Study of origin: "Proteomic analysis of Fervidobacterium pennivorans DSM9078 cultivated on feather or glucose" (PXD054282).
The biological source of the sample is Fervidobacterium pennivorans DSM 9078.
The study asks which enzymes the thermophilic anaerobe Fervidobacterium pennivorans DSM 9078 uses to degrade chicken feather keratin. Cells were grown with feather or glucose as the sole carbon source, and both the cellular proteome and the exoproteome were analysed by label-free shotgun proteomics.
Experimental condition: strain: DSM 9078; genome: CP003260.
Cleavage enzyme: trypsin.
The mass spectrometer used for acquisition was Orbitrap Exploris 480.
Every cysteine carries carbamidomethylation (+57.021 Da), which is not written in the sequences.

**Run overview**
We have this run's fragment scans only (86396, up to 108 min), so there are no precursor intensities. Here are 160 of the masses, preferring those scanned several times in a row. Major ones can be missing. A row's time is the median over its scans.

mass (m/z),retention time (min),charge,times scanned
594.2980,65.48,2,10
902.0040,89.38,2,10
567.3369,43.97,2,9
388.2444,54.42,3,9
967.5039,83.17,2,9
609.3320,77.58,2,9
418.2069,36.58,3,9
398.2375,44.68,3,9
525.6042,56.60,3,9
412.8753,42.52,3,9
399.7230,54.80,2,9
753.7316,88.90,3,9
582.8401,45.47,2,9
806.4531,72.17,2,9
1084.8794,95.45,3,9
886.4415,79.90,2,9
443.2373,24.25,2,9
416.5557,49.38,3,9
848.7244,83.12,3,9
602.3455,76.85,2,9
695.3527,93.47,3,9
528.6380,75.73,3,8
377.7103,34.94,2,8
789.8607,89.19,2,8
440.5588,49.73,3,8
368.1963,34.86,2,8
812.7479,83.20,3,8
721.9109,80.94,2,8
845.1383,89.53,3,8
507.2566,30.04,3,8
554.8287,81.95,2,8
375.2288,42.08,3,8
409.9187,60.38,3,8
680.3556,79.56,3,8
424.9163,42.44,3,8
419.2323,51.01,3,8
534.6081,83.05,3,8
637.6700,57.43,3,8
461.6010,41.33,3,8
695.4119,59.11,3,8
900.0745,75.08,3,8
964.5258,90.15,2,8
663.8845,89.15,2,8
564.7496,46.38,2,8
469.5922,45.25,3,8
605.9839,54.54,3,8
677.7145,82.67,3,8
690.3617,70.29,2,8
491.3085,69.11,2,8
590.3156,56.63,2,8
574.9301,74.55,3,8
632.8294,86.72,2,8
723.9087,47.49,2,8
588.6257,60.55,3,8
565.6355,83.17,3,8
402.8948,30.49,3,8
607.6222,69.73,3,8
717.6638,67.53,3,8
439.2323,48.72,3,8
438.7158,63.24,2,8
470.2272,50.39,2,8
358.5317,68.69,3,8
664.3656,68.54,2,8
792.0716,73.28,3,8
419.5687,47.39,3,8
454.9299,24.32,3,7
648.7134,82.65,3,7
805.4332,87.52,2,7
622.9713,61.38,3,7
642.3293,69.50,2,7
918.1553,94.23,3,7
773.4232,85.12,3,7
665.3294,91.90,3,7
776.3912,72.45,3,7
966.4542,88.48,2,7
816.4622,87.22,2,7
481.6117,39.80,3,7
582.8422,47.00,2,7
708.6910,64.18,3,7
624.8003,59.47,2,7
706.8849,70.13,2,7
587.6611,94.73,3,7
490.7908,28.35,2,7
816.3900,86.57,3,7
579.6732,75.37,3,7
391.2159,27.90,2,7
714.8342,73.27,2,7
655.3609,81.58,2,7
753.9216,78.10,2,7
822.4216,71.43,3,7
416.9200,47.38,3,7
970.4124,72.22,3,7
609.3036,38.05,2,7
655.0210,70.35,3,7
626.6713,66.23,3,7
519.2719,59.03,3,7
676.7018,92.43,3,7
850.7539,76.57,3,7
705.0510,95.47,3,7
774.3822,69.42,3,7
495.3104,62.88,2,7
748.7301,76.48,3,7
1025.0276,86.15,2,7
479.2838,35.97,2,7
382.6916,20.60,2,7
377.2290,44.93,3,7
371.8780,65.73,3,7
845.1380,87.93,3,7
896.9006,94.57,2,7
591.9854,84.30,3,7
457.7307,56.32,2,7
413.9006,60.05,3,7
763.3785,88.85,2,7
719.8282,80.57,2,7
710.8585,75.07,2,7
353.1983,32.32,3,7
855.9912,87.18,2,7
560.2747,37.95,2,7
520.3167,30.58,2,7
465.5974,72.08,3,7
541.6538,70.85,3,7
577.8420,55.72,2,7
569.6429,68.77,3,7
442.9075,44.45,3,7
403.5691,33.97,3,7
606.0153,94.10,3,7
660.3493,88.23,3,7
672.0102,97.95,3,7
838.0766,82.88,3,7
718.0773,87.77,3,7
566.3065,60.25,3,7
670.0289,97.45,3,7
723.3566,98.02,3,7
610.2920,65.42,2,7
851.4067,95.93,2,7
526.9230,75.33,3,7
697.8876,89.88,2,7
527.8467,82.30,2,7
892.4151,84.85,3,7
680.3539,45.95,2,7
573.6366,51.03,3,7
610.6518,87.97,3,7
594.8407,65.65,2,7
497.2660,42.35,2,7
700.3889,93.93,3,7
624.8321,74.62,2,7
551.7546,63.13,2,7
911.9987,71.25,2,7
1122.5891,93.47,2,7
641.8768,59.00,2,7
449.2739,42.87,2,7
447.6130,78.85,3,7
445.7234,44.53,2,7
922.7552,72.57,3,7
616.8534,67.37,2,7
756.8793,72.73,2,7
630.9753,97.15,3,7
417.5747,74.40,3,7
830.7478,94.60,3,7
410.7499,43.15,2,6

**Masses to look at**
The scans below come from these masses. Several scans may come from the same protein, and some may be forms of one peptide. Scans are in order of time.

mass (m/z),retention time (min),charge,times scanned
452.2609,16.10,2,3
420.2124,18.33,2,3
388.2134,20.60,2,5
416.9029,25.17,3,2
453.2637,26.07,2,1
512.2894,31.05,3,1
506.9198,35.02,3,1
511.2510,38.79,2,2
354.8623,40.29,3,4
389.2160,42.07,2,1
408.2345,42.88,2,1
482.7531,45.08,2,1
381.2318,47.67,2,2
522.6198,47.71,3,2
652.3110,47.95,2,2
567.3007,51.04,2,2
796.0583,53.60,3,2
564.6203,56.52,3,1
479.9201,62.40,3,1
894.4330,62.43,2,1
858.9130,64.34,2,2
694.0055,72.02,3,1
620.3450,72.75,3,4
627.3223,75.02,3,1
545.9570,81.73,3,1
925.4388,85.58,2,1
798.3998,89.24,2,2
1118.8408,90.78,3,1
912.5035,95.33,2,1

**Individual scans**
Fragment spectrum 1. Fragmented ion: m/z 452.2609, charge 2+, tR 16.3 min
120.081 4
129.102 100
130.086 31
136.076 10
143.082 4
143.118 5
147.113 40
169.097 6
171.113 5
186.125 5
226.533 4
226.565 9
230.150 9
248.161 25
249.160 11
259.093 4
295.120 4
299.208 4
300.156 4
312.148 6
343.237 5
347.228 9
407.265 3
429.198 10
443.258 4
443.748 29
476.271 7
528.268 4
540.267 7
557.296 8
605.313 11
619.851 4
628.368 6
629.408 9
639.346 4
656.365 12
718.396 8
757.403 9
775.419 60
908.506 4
Peptide call: KGIEEVTK
Estimated confidence: near certain, 99%
Runners-up: n/a
Peaks accounted for:
y1-H2O: 129.102
y1-NH3: 130.086
int. GI-CO: 143.118
y1: 147.113
b2-NH3: 169.097
int. GI: 171.113
b2: 186.125
y2-H2O: 230.150
y2: 248.161
int. EE: 259.093
b3: 299.208
int. GIE: 300.156
y3: 347.228
int. GIEE: 429.198
p-H2O^2: 443.258
p-NH3^2: 443.748
y4: 476.271
b5-NH3: 540.267
b5: 557.296
y5: 605.313
a6: 628.368
b6: 656.365
y6: 718.396
b7: 757.403
y7: 775.419

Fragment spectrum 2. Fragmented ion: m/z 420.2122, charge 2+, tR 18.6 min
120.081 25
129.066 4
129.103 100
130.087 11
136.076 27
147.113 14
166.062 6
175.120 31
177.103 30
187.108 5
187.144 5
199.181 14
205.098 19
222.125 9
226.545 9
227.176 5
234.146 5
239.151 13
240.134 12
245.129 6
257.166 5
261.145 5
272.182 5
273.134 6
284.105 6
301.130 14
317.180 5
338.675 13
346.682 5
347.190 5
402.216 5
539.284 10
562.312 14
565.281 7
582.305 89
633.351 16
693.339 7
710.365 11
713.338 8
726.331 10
Peptide call: ITDYAEK
Estimated confidence: toss-up, 60%
Runners-up: something else (toss-up, 40%)
Peaks accounted for:
y1-H2O: 129.103
y1-NH3: 130.087
imm Y: 136.076
y1: 147.113
a2: 187.144
y3: 347.190
y6: 726.331

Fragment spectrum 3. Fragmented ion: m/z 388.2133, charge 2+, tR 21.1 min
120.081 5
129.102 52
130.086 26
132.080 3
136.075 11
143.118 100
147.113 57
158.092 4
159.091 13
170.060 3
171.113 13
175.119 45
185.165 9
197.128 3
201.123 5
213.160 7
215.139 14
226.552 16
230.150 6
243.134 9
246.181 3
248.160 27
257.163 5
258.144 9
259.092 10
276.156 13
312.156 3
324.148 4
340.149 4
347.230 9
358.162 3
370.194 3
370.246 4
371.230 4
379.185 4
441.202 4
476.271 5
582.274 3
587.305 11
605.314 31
Against scan 1, this peptide measures about 128.10 Da lighter. Shared peaks include scan 1's y1, y2, y3, y4 and y5. Shifted by that mass: scan 1's b3 to 171.113 (b2 here).
Peptide call: GIEEVTK
Estimated confidence: very likely, 85%
Runners-up: something else (long shot, 15%)
Peaks accounted for:
y1-H2O: 129.102
y1-NH3: 130.086
a2: 143.118
y1: 147.113
b2: 171.113
int. VT: 201.123
int. IE-CO: 215.139
y2-H2O: 230.150
int. IE: 243.134
y2: 248.160
int. EE: 259.092
int. EEV-H2O: 340.149
y3: 347.230
int. EEV: 358.162
y4: 476.271
y5-H2O: 587.305
y5: 605.314

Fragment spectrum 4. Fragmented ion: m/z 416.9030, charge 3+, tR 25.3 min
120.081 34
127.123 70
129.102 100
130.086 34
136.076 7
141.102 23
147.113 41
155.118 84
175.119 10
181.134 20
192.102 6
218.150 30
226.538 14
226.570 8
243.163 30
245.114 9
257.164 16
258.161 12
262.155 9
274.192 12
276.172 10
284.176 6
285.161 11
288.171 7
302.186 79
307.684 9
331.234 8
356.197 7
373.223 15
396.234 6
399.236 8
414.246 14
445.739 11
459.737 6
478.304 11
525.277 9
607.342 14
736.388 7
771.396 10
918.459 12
Peptide call: RKEVEEFLAK
Estimated confidence: near certain, 99%
Runners-up: n/a
Peaks accounted for:
imm F: 120.081
y1-H2O: 129.102
y1-NH3: 130.086
y1: 147.113
y2: 218.150
b4^2: 257.164
y3: 331.234
b3-H2O: 396.234
b3: 414.246
b7^2: 459.737
y4: 478.304
y5: 607.342
y6: 736.388
b6: 771.396
b7: 918.459

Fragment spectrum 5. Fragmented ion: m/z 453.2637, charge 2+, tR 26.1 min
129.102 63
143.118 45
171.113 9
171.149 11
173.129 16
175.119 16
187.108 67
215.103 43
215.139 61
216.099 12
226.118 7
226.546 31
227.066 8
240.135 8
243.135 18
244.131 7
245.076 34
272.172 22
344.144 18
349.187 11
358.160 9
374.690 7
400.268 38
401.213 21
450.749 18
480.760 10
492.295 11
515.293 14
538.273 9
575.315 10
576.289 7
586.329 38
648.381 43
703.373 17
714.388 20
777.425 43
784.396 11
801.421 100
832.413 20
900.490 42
Peptide call: KEGVFLGR
Estimated confidence: very likely, 90%
Runners-up: n/a
Peaks accounted for:
y1: 175.119
b2-H2O: 240.135
y4: 492.295
y6: 648.381
b7-NH3: 714.388
y7: 777.425
Probably mixed in: LEDVVSQADKPR [z=3] - b2 243.135, y2 272.172, b3 358.160, y3 400.268, y4 515.293, y5 586.329, y7 801.421, y8 900.490

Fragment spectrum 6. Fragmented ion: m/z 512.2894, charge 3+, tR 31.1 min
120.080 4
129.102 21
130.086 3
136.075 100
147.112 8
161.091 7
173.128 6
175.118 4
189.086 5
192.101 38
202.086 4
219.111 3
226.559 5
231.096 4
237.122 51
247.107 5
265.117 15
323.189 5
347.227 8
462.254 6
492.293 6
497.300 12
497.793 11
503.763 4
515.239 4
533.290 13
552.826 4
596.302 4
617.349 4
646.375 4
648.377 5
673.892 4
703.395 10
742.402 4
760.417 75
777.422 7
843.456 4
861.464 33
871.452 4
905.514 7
Against scan 5, the neutral mass is about 629.33 Da heavier. Recurring here: that scan's y1, y4, y6 and y7.
Peptide call: TSLEAKKEGVFLGR
Estimated confidence: very likely, 90%
Runners-up: n/a
Peaks accounted for:
imm F: 120.080
a2: 161.091
y1: 175.118
b2: 189.086
y4: 492.293
y10^2: 552.826
y11^2: 617.349
y6: 648.377
y12^2: 673.892
y7: 777.422
y8: 905.514
Probably mixed in: YTGGLADTVK [z=2] - y1 147.112, b2 265.117, y3 347.227, y4 462.254, y5 533.290, y6 646.375, y7 703.395, y8 760.417, y9 861.464

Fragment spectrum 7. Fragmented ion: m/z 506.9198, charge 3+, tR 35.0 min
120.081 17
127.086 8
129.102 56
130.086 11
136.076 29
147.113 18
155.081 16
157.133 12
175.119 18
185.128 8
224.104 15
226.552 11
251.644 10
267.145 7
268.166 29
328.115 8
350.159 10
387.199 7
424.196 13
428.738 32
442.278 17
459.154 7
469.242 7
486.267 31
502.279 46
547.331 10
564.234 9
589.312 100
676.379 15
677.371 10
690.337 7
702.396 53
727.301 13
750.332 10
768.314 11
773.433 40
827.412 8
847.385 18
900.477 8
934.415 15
Peptide call: SKGNVVSPDDMIEK
Estimated confidence: very likely, 90%
Runners-up: n/a
Peaks accounted for:
y1-H2O: 129.102
y1-NH3: 130.086
y1: 147.113
int. PDD: 328.115
b4: 387.199
y7^2: 424.196
int. PDDM: 459.154
b5-NH3: 469.242
b5: 486.267
y6: 750.332
y7: 847.385
y8: 934.415

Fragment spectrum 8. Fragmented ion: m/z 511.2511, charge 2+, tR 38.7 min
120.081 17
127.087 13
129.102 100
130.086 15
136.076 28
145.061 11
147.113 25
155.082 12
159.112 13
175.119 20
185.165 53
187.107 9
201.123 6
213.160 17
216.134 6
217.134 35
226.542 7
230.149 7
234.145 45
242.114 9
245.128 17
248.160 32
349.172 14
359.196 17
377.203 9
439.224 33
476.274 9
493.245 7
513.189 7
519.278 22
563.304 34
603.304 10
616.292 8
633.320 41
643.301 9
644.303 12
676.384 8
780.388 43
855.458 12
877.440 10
Peptide call: SGPFNGLDSK
Estimated confidence: near certain, 99%
Runners-up: n/a
Peaks accounted for:
imm F: 120.081
y1-H2O: 129.102
y1-NH3: 130.086
b2: 145.061
y1: 147.113
y2-H2O: 216.134
y2: 234.145
b3: 242.114
y3: 349.172
y8^2: 439.224
y5: 519.278
y6-NH3: 616.292
y6: 633.320
int. PFNGLD: 644.303
y7: 780.388
y8: 877.440

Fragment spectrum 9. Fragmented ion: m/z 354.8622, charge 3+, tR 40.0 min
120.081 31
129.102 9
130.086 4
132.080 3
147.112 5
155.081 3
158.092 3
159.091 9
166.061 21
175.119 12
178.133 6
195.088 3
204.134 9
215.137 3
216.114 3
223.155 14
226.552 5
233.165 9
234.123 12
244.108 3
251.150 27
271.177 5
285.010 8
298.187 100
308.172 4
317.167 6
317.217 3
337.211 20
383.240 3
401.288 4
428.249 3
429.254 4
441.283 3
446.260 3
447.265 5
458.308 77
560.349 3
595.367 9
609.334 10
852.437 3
Peptide call: LPGWPEHVK
Estimated confidence: very likely, 90%
Runners-up: n/a
Peaks accounted for:
y1-H2O: 129.102
y1-NH3: 130.086
y1: 147.112
imm W: 159.091
y8^3: 317.167
y3: 383.240
y5: 609.334
y7: 852.437

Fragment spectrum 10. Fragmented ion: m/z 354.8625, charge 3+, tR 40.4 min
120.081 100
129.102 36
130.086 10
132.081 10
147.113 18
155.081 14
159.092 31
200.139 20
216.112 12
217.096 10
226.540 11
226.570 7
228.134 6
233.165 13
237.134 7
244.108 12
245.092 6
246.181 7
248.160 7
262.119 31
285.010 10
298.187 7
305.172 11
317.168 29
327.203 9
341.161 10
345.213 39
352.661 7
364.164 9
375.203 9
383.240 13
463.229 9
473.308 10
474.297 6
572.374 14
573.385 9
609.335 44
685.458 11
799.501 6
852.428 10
Same precursor as scan 9 and at about the same time. Shared peaks include scan 9's y1, y3, y5 and y8^3.
Peptide call: LPGWPEHVK
Estimated confidence: near certain, 99%
Runners-up: n/a
Peaks accounted for:
y1-H2O: 129.102
y1-NH3: 130.086
y1: 147.113
imm W: 159.092
y2: 246.181
y5^2: 305.172
y8^3: 317.168
int. PGW: 341.161
int. PEH: 364.164
y3: 383.240
int. PEHV: 463.229
y5: 609.335
Probably mixed in: LFNIVKPTK [z=3] - y2 248.160, y3 345.213, b3 375.203, y4 473.308, y5 572.374, y6 685.458, y7 799.501

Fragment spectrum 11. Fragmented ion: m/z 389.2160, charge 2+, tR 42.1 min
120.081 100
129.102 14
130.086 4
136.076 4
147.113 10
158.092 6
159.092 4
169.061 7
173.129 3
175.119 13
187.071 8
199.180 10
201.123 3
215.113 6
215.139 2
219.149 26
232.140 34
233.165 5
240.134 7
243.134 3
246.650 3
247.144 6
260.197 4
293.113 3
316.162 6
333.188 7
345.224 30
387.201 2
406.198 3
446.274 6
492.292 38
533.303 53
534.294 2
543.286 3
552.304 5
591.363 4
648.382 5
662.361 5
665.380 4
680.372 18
Against scan 5, the neutral mass is about 128.10 Da lighter. Recurring here: that scan's y1, y4 and y6.
Peptide call: EGVFLGR
Estimated confidence: near certain, 99%
Runners-up: n/a
Peaks accounted for:
imm F: 120.081
y1-NH3: 158.092
b2-H2O: 169.061
y1: 175.119
b2: 187.071
y2-NH3: 215.113
int. VF-CO: 219.149
y2: 232.140
y4^2: 246.650
int. VF: 247.144
y3: 345.224
y4: 492.292
y5: 591.363
y6: 648.382

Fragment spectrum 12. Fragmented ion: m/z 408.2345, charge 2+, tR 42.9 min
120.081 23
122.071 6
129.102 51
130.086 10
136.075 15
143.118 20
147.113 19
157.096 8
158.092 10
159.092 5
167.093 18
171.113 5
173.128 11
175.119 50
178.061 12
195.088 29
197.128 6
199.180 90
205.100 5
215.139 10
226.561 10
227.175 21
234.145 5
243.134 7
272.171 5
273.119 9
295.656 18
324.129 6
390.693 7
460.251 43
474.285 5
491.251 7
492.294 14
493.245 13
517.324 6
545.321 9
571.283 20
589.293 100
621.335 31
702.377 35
Peptide call: LLEGLDR
Estimated confidence: likely, 80%
Runners-up: something else (long shot, 20%)
Peaks accounted for:
int. GL-CO: 143.118
y1-NH3: 158.092
int. GL: 171.113
y1: 175.119
a2: 199.180
int. LE-CO: 215.139
b2: 227.175
int. LE: 243.134
y2-NH3: 273.119
y4: 460.251
y5-H2O: 571.283
y5: 589.293
y6: 702.377

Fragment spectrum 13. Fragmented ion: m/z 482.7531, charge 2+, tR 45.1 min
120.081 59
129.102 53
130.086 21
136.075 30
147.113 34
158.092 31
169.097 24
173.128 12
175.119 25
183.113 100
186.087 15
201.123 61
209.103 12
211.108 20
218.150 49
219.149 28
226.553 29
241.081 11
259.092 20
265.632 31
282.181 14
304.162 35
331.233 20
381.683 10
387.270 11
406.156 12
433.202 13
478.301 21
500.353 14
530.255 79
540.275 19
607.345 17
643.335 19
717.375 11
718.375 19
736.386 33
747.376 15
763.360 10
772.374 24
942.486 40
Against scan 4, the neutral mass is about 284.20 Da lighter. The peaks in common include that scan's y1, y2, y3, y4, y5 and y6.
Peptide call: EVEEFLAK
Estimated confidence: near certain, 99%
Runners-up: n/a
Peaks accounted for:
imm F: 120.081
y1-H2O: 129.102
y1-NH3: 130.086
y1: 147.113
a2: 201.123
b2-H2O: 211.108
y2: 218.150
y3: 331.233
y4: 478.301
y5: 607.345
y6-H2O: 718.375
y6: 736.386

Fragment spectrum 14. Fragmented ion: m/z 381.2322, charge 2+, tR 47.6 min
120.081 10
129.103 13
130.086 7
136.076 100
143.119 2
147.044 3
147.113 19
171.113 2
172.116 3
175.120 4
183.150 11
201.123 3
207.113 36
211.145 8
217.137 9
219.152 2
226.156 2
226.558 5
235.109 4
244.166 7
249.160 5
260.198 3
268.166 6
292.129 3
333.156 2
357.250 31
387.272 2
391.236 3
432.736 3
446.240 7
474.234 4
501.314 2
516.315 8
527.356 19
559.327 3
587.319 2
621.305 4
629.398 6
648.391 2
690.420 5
Peptide call: AYGLPIK
Estimated confidence: near certain, 99%
Runners-up: n/a
Peaks accounted for:
y1-H2O: 129.103
y1-NH3: 130.086
imm Y: 136.076
int. GL-CO: 143.119
y1: 147.113
int. GL: 171.113
int. LP-CO: 183.150
a2: 207.113
int. LP: 211.145
b2: 235.109
y2: 260.198
int. GLP: 268.166
b3: 292.129
y3: 357.250
y5: 527.356
y6: 690.420

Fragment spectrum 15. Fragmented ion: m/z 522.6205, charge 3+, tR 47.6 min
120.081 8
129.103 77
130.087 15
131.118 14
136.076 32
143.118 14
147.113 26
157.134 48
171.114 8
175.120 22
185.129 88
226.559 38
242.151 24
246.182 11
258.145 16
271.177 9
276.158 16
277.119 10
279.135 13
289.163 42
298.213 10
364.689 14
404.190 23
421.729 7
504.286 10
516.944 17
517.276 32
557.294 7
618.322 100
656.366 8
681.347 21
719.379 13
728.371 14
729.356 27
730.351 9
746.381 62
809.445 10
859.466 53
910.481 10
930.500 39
Against scan 1, the neutral mass is about 662.33 Da heavier. Recurring here: scan 1's b5, b6 and y1. Moved by the same mass: that scan's y2 to 910.481 (y7 here).
Peptide call: KGIEEVTKYIEEK
Estimated confidence: near certain, 99%
Runners-up: n/a
Peaks accounted for:
y1-H2O: 129.103
y1-NH3: 130.087
imm Y: 136.076
y1: 147.113
y2-H2O: 258.145
y2: 276.158
p-NH3^3: 516.944
b5: 557.294
b6: 656.366
y5: 681.347
y12^2: 719.379
y6: 809.445
y7: 910.481
Probably mixed in: IALQTLDGGR [z=2] - y1 175.120, b2 185.129, y3 289.163, b3 298.213, y4 404.190, y5 517.276, y6 618.322, y7 746.381, y8 859.466, y9 930.500

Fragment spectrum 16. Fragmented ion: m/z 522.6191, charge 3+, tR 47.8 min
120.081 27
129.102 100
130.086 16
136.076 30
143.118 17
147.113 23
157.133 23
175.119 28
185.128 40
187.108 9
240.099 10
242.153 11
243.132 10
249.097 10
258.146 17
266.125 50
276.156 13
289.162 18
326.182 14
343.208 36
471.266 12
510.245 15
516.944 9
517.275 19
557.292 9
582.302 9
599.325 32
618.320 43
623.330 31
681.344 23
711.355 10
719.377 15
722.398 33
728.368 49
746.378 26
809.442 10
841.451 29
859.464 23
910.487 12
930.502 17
Same precursor as scan 15 and at about the same time. Shared peaks include scan 15's b5, y1, y2, y5, y6, y7 and y12^2.
Peptide call: KGIEEVTKYIEEK
Estimated confidence: near certain, 99%
Runners-up: n/a
Peaks accounted for:
y1-H2O: 129.102
y1-NH3: 130.086
imm Y: 136.076
y1: 147.113
y2-H2O: 258.146
y2: 276.156
p-NH3^3: 516.944
b5: 557.292
y5: 681.344
y12^2: 719.377
y6: 809.442
y7: 910.487
Probably mixed in: HQPFLVIEQQPAR [z=3] - y1 175.119, b2 266.125, y3 343.208, y4 471.266, b4 510.245, y5 599.325, b5 623.330, b6 722.398, y6 728.368, y7 841.451

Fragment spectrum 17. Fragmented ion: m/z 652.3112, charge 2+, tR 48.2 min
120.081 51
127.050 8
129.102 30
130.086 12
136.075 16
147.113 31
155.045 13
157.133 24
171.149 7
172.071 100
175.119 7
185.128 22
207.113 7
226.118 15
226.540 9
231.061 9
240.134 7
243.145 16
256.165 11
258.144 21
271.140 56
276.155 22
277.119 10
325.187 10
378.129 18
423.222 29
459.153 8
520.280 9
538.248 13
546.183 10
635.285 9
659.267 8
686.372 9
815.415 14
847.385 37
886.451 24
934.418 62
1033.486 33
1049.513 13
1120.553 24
Relative to scan 7, the neutral mass is about 215.13 Da lighter. The peaks in common include that scan's y1, y7 and y8. Moved by the same mass: that scan's b4 to 172.071 (b2 here), b5 to 271.140 (b3 here).
Peptide call: GNVVSPDDMIEK
Estimated confidence: near certain, 99%
Runners-up: n/a
Peaks accounted for:
y1-H2O: 129.102
y1-NH3: 130.086
y1: 147.113
b2-NH3: 155.045
b2: 172.071
int. DD: 231.061
a3: 243.145
y2-H2O: 258.144
b3: 271.140
y2: 276.155
int. PDDM: 459.153
y4: 520.280
y7: 847.385
y8: 934.418
y9: 1033.486

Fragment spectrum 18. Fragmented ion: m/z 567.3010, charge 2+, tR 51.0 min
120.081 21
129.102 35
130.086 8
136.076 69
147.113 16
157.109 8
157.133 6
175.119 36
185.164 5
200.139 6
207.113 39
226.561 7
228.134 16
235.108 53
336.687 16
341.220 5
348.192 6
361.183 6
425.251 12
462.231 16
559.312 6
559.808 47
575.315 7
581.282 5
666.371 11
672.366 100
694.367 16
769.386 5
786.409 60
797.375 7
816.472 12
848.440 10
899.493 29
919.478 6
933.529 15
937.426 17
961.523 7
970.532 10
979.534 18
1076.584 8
Peptide call: YAINPLTGER
Estimated confidence: near certain, 99%
Runners-up: n/a
Peaks accounted for:
imm Y: 136.076
y1-H2O: 157.109
y1: 175.119
int. IN-CO: 200.139
a2: 207.113
int. IN: 228.134
b2: 235.108
y6^2: 336.687
b3: 348.192
y3: 361.183
b4: 462.231
y5: 575.315
b6: 672.366
y7-NH3: 769.386
y7: 786.409
y8: 899.493
y9: 970.532

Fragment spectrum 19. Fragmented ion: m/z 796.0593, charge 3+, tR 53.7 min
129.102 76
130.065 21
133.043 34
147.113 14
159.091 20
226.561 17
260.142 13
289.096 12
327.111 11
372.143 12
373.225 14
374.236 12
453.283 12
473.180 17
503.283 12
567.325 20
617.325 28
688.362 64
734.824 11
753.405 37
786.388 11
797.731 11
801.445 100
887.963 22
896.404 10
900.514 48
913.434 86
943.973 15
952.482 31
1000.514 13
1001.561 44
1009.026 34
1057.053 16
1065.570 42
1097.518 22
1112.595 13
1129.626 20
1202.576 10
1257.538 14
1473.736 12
Peptide call: KPGAVNWCPSCQTVLANEQVK
Estimated confidence: near certain, 99%
Runners-up: n/a
Peaks accounted for:
y1-H2O: 129.102
imm C(cam): 133.043
y1: 147.113
imm W: 159.091
int. CQ: 289.096
y3: 374.236
b5: 453.283
int. PSCQ: 473.180
y4: 503.283
b6: 567.325
y5: 617.325
y6: 688.362
b13-H2O^2: 734.824
b7: 753.405
y7: 801.445
b8-NH3: 896.404
y8: 900.514
b8: 913.434
y9: 1001.561
b10: 1097.518
y10-NH3: 1112.595
y10: 1129.626
y13: 1473.736

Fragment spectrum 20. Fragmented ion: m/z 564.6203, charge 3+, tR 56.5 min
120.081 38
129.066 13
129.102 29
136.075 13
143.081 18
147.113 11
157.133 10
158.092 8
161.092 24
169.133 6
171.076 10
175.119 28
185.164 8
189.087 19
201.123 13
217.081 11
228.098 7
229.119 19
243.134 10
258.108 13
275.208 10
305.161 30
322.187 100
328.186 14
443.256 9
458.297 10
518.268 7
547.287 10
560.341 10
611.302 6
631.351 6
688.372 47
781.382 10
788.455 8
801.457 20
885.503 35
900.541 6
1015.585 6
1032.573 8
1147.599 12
Peptide call: STGAEVDFPVEGLDKK
Estimated confidence: near certain, 99%
Runners-up: n/a
Peaks accounted for:
imm F: 120.081
y1-H2O: 129.102
y1: 147.113
a2: 161.092
b2-H2O: 171.076
b2: 189.087
b3-H2O: 228.098
int. GAE: 258.108
y2: 275.208
y8^2: 443.256
y5: 560.341
int. PVEGLD: 611.302
y7: 788.455
y8: 885.503
y9: 1032.573
y10: 1147.599
Probably mixed in: IDVIGITNQR [z=2] - y1 175.119, b2 229.119, b3 328.186, y4 518.268, y5 631.351, y6 688.372, y7 801.457

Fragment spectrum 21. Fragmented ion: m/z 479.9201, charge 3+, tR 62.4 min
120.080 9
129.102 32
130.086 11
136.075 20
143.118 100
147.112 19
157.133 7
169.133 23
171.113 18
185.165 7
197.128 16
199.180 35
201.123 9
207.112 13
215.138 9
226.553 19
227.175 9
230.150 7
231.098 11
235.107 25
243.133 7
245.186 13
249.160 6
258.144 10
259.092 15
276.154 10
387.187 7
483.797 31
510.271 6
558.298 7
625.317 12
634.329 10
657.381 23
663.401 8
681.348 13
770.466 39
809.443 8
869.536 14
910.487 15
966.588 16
Against scan 16, the neutral mass is about 128.10 Da lighter. Recurring here: scan 16's y1, y2, y5, y6 and y7.
Peptide call: GIEEVTKYIEEK
Estimated confidence: near certain, 99%
Runners-up: n/a
Peaks accounted for:
y1-H2O: 129.102
y1-NH3: 130.086
imm Y: 136.075
a2: 143.118
y1: 147.112
b2: 171.113
y2-H2O: 258.144
y2: 276.154
y3-H2O: 387.187
y10-H2O^2: 625.317
y10^2: 634.329
y5: 681.348
y6: 809.443
y7: 910.487
Probably mixed in: LLEDPVIARPWK [z=3] - b2 227.175, y5 657.381, y6 770.466, y7 869.536, y8 966.588

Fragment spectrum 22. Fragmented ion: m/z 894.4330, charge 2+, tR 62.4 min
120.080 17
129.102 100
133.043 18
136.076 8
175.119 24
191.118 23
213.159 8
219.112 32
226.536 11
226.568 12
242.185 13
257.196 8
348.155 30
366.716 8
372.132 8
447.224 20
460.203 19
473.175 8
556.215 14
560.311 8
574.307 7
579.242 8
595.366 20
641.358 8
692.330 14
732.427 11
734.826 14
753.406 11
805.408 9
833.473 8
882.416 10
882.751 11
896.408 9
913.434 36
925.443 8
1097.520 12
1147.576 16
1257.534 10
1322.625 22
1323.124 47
Compared with scan 19, this peptide measures about 598.30 Da lighter. Recurring here: that scan's b7, b8 and b10.
Peptide call: KPGAVNWCPSCQTVLA
Estimated confidence: very likely, 85%
Runners-up: something else (long shot, 15%)
Peaks accounted for:
imm C(cam): 133.043
b13-H2O^2: 734.826
b7: 753.406
b8-NH3: 896.408
b8: 913.434
b10: 1097.520
b11: 1257.534

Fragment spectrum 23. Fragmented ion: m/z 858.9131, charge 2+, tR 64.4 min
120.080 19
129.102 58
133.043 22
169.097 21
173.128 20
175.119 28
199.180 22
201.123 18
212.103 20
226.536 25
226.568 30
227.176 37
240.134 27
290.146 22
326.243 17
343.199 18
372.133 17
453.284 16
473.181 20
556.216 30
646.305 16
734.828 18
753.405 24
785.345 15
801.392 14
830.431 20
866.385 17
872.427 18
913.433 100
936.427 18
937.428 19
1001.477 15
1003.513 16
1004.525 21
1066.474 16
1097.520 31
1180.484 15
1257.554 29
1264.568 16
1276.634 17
Compared with scan 22, the neutral mass is about 71.04 Da lighter. The peaks in common include that scan's b7, b8, b10 and b11.
Peptide call: KPGAVNWCPSCQTVL
Estimated confidence: very likely, 85%
Runners-up: something else (long shot, 15%)
Peaks accounted for:
imm C(cam): 133.043
b5: 453.284
int. PSCQ: 473.181
b13-H2O^2: 734.828
b7: 753.405
b8: 913.433
b10: 1097.520
b11: 1257.554

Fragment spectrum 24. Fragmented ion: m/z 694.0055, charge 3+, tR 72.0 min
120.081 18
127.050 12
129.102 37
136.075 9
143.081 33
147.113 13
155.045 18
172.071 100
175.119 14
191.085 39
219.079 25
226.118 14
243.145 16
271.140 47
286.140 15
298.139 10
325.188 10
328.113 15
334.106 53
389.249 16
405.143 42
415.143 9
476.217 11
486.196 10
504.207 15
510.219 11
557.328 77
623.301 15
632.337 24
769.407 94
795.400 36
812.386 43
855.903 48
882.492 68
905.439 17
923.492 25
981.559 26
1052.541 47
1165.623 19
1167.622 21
Compared with scan 17, this peptide measures about 776.39 Da heavier. Recurring here: scan 17's b2 and b3. Shifted by that mass: scan 17's y1 to 923.492 (y8 here), y2 to 1052.541 (y9 here).
Peptide call: GNVVSPDDMIEKYGADTLR
Estimated confidence: near certain, 99%
Runners-up: n/a
Peaks accounted for:
imm Y: 136.075
b2-NH3: 155.045
b2: 172.071
y1: 175.119
a3: 243.145
b3: 271.140
int. PDD: 328.113
y3: 389.249
int. SPDD: 415.143
y6: 632.337
y7: 795.400
y14^2: 812.386
y15^2: 855.903
y16^2: 905.439
y8: 923.492
y9: 1052.541
y10: 1165.623
Probably mixed in: SMDAVLPDPEALK [z=2] - y1 147.113, b2 219.079, b3 334.106, b4 405.143, y5 557.328, y7 769.407, y8 882.492, y9 981.559, y11 1167.622

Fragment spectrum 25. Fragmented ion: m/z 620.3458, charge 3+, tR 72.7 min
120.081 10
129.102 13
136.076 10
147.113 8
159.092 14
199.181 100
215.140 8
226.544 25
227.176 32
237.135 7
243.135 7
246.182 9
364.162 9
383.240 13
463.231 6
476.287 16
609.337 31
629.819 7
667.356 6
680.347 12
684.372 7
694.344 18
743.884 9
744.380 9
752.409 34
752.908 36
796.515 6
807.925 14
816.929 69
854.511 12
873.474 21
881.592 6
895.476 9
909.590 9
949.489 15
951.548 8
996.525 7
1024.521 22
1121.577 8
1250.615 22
Against scan 10, the neutral mass is about 796.45 Da heavier. The peaks in common include scan 10's y1, y2, y3 and y5.
Peptide call: LLEGLDRLPGWPEHVK
Estimated confidence: near certain, 99%
Runners-up: n/a
Peaks accounted for:
y1-H2O: 129.102
y1: 147.113
imm W: 159.092
a2: 199.181
int. LE-CO: 215.140
b2: 227.176
int. HV: 237.135
int. LE: 243.135
y2: 246.182
int. PEH: 364.162
y3: 383.240
int. PEHV: 463.231
y5: 609.337
y11^2: 667.356
y13^2: 752.409
y13^2 M+1: 752.908
y14-H2O^2: 807.925
y14^2: 816.929
y15^2: 873.474
y8: 949.489

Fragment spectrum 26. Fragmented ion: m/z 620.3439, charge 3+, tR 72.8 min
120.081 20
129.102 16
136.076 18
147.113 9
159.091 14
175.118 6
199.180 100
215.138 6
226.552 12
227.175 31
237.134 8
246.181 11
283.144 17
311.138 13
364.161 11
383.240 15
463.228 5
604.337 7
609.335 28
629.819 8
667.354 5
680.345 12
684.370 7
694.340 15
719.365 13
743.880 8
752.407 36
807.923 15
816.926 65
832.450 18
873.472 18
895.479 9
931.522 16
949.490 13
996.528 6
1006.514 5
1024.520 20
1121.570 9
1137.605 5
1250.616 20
Same precursor as scan 25 and at about the same time. The peaks in common include that scan's y2, y3, y5, y8, y11^2, y13^2, y14^2 and y15^2.
Peptide call: LLEGLDRLPGWPEHVK
Estimated confidence: near certain, 99%
Runners-up: n/a
Peaks accounted for:
y1-H2O: 129.102
y1: 147.113
imm W: 159.091
a2: 199.180
b2: 227.175
int. HV: 237.134
y2: 246.181
int. PEH: 364.161
y3: 383.240
int. PEHV: 463.228
y5: 609.335
y11^2: 667.354
y13^2: 752.407
y14-H2O^2: 807.923
y14^2: 816.926
y15^2: 873.472
y8: 949.490

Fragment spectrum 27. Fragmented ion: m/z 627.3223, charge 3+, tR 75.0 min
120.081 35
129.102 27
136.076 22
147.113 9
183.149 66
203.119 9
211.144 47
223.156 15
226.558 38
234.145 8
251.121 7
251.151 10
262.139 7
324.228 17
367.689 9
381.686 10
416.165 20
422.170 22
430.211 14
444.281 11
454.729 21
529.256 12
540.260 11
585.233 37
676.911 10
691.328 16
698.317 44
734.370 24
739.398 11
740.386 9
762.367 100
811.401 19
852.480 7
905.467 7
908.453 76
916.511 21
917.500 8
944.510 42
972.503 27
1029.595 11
Peptide call: QRYWGAPIPIIYCDK
Estimated confidence: near certain, 99%
Runners-up: n/a
Peaks accounted for:
y1-H2O: 129.102
imm Y: 136.076
y1: 147.113
int. PI-CO: 183.149
int. PI: 211.144
y2: 262.139
int. IPI: 324.228
b6^2: 381.686
y3: 422.170
b7^2: 430.211
y7^2: 454.729
y4: 585.233
b5: 691.328
y5: 698.317
a6: 734.370
b6: 762.367
y6: 811.401
y7: 908.453
a8: 944.510
b8: 972.503

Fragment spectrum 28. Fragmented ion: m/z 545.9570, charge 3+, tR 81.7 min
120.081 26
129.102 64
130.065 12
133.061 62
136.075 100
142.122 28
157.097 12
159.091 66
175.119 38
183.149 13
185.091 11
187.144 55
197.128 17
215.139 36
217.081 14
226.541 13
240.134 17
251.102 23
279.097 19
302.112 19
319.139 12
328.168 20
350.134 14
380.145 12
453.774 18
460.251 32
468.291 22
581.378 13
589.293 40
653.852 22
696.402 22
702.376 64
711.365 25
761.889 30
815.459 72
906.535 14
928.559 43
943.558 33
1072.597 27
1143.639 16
Peptide call: ITDYAEKLLEGLDR
Estimated confidence: near certain, 99%
Runners-up: n/a
Peaks accounted for:
imm Y: 136.075
y1: 175.119
a2: 187.144
b2-H2O: 197.128
b2: 215.139
int. TD: 217.081
int. DY-CO: 251.102
int. DY: 279.097
int. DYA: 350.134
int. TDY: 380.145
y4: 460.251
y5: 589.293
y11^2: 653.852
y6: 702.376
y12^2: 711.365
y13^2: 761.889
y7: 815.459
y8: 943.558
y9: 1072.597
y10: 1143.639

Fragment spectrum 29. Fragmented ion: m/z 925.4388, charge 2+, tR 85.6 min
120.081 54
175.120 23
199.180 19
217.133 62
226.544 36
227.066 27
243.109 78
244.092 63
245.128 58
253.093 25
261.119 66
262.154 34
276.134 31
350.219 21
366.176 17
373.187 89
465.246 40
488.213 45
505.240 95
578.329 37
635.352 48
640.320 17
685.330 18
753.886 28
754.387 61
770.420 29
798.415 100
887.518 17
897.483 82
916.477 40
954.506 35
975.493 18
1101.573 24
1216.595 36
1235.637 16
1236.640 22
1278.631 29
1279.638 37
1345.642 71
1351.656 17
Peptide call: VLHDLGYVGFDEPFQN
Estimated confidence: near certain, 99%
Runners-up: n/a
Peaks accounted for:
imm F: 120.081
int. PF-CO: 217.133
y2-H2O: 243.109
y2-NH3: 244.092
int. PF: 245.128
int. HD: 253.093
y2: 261.119
int. FQ: 276.134
b3: 350.219
int. LHD: 366.176
int. PFQ: 373.187
b4: 465.246
y4-NH3: 488.213
y4: 505.240
b5: 578.329
b6: 635.352
a7: 770.420
b7: 798.415
b8: 897.483
b9: 954.506
b10: 1101.573
b11: 1216.595
b12: 1345.642

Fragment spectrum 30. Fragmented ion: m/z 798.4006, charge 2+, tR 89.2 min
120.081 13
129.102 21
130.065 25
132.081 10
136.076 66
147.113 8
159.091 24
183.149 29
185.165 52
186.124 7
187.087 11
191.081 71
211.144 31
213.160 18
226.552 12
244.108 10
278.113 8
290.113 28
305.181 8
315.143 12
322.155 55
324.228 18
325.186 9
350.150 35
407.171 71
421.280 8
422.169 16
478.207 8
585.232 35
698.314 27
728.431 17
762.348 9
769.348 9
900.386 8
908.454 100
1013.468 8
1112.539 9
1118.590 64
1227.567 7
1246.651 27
Compared with scan 27, this peptide measures about 284.16 Da lighter. The peaks in common include scan 27's y1, y3, y4, y5 and y7. Moved by the same mass: scan 27's b5 to 407.171 (b3 here), b6 to 478.207 (b4 here).
Peptide call: YWGAPIPIIYCDK
Estimated confidence: near certain, 99%
Runners-up: n/a
Peaks accounted for:
y1-H2O: 129.102
imm Y: 136.076
y1: 147.113
imm W: 159.091
int. PI-CO: 183.149
int. PI: 211.144
int. WG: 244.108
int. WGA: 315.143
a2: 322.155
int. IPI: 324.228
b2: 350.150
b3: 407.171
int. PIPI: 421.280
y3: 422.169
b4: 478.207
y4: 585.232
y5: 698.314
int. PIIYCD: 762.348
y7: 908.454
y9: 1118.590
y11: 1246.651

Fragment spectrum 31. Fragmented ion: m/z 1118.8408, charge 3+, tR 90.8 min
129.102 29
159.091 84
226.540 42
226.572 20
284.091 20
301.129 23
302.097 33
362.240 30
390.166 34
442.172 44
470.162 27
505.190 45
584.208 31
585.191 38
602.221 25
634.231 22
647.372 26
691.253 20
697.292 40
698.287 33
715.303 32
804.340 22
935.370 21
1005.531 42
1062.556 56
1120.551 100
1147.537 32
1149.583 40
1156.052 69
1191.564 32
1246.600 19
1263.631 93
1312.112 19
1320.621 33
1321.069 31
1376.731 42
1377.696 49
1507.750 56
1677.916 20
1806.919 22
Peptide call: EGDWNIEEAPYEDEGIMINSGPFNGLDSKK
Estimated confidence: very likely, 90%
Runners-up: n/a
Peaks accounted for:
y1-H2O: 129.102
imm W: 159.091
b3-H2O: 284.091
int. WN: 301.129
b3: 302.097
y3: 362.240
int. PYE: 390.166
b4-H2O: 470.162
int. PYED: 505.190
b5-H2O: 584.208
b5-NH3: 585.191
b5: 602.221
int. PYEDE: 634.231
y6: 647.372
int. PYEDEG: 691.253
b6-H2O: 697.292
b6-NH3: 698.287
b6: 715.303
y9: 1005.531
y10: 1062.556
y21-NH3^2: 1147.537
y11: 1149.583
y21^2: 1156.052
y22^2: 1191.564
y12-NH3: 1246.600
y12: 1263.631
y24-NH3^2: 1312.112
y24^2: 1320.621
y13: 1376.731
y14: 1507.750
y17: 1806.919

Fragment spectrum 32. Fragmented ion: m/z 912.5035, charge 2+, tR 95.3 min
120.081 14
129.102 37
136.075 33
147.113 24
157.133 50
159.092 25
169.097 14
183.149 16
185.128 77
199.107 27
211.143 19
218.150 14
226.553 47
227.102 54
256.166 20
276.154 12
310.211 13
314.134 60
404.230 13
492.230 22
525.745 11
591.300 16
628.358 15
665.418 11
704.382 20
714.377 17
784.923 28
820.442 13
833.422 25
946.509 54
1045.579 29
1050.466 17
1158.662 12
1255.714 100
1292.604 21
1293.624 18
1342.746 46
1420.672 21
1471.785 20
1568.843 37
Peptide call: AIAPESPLVLELVTDEK
Estimated confidence: near certain, 99%
Runners-up: n/a
Peaks accounted for:
y1-H2O: 129.102
y1: 147.113
a2: 157.133
int. AP: 169.097
int. PL-CO: 183.149
b2: 185.128
int. PE-CO: 199.107
int. PL: 211.143
int. PE: 227.102
b3: 256.166
y2: 276.154
int. PLV: 310.211
int. PES: 314.134
y4: 492.230
y5: 591.300
y11^2: 628.358
int. PLVLEL: 665.418
y6: 704.382
y14^2: 784.923
y15^2: 820.442
y7: 833.422
y8: 946.509
y9: 1045.579
y10: 1158.662
y11: 1255.714
y12: 1342.746
y13: 1471.785
y14: 1568.843

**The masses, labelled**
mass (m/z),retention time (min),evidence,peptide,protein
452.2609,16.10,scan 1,KGIEEVTK,leuS
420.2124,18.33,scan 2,ITDYAEK (uncertain),"leuS, if the peptide is right"
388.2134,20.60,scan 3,GIEEVTK,leuS
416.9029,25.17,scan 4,RKEVEEFLAK,leuS
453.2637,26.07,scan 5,KEGVFLGR,leuS
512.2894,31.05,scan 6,TSLEAKKEGVFLGR,leuS
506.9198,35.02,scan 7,SKGNVVSPDDMIEK,leuS
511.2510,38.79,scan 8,SGPFNGLDSK,leuS
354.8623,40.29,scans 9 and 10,LPGWPEHVK,leuS
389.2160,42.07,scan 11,EGVFLGR,leuS
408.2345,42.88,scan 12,LLEGLDR (uncertain),"leuS, if the peptide is right"
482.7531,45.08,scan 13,EVEEFLAK,leuS
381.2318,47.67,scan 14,AYGLPIK,leuS
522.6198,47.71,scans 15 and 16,KGIEEVTKYIEEK,leuS
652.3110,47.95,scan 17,GNVVSPDDMIEK,leuS
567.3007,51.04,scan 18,YAINPLTGER,leuS
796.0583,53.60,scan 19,KPGAVNWCPSCQTVLANEQVK,leuS
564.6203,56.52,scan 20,STGAEVDFPVEGLDKK,leuS
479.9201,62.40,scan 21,GIEEVTKYIEEK,leuS
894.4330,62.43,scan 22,KPGAVNWCPSCQTVLA,leuS
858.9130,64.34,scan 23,KPGAVNWCPSCQTVL,leuS
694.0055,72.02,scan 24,GNVVSPDDMIEKYGADTLR,leuS
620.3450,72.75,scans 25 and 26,LLEGLDRLPGWPEHVK,leuS
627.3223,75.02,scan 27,QRYWGAPIPIIYCDK,leuS
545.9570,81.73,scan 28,ITDYAEKLLEGLDR,leuS
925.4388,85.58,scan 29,VLHDLGYVGFDEPFQN,leuS
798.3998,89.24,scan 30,YWGAPIPIIYCDK,leuS
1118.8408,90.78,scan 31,EGDWNIEEAPYEDEGIMINSGPFNGLDSKK,leuS
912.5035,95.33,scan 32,AIAPESPLVLELVTDEK,leuS

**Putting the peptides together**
- Scans 1, 3, 4, 5, 6, 7, 8, 9, 10, 11, 13, 14, 15, 16, 17, 18, 19, 20, 21, 22, 23, 24, 25, 26, 27, 28, 29, 30, 31 and 32: 27 peptides of Leucine--tRNA ligase (leuS, H9U9L7). These scans cover residues 151-171, 194-216, 226-241, 259-285, 295-318, 352-358, 365-406, 425-439, 550-565 and 582-602 of its 818 residues. Scans 2 and 12 may belong here too.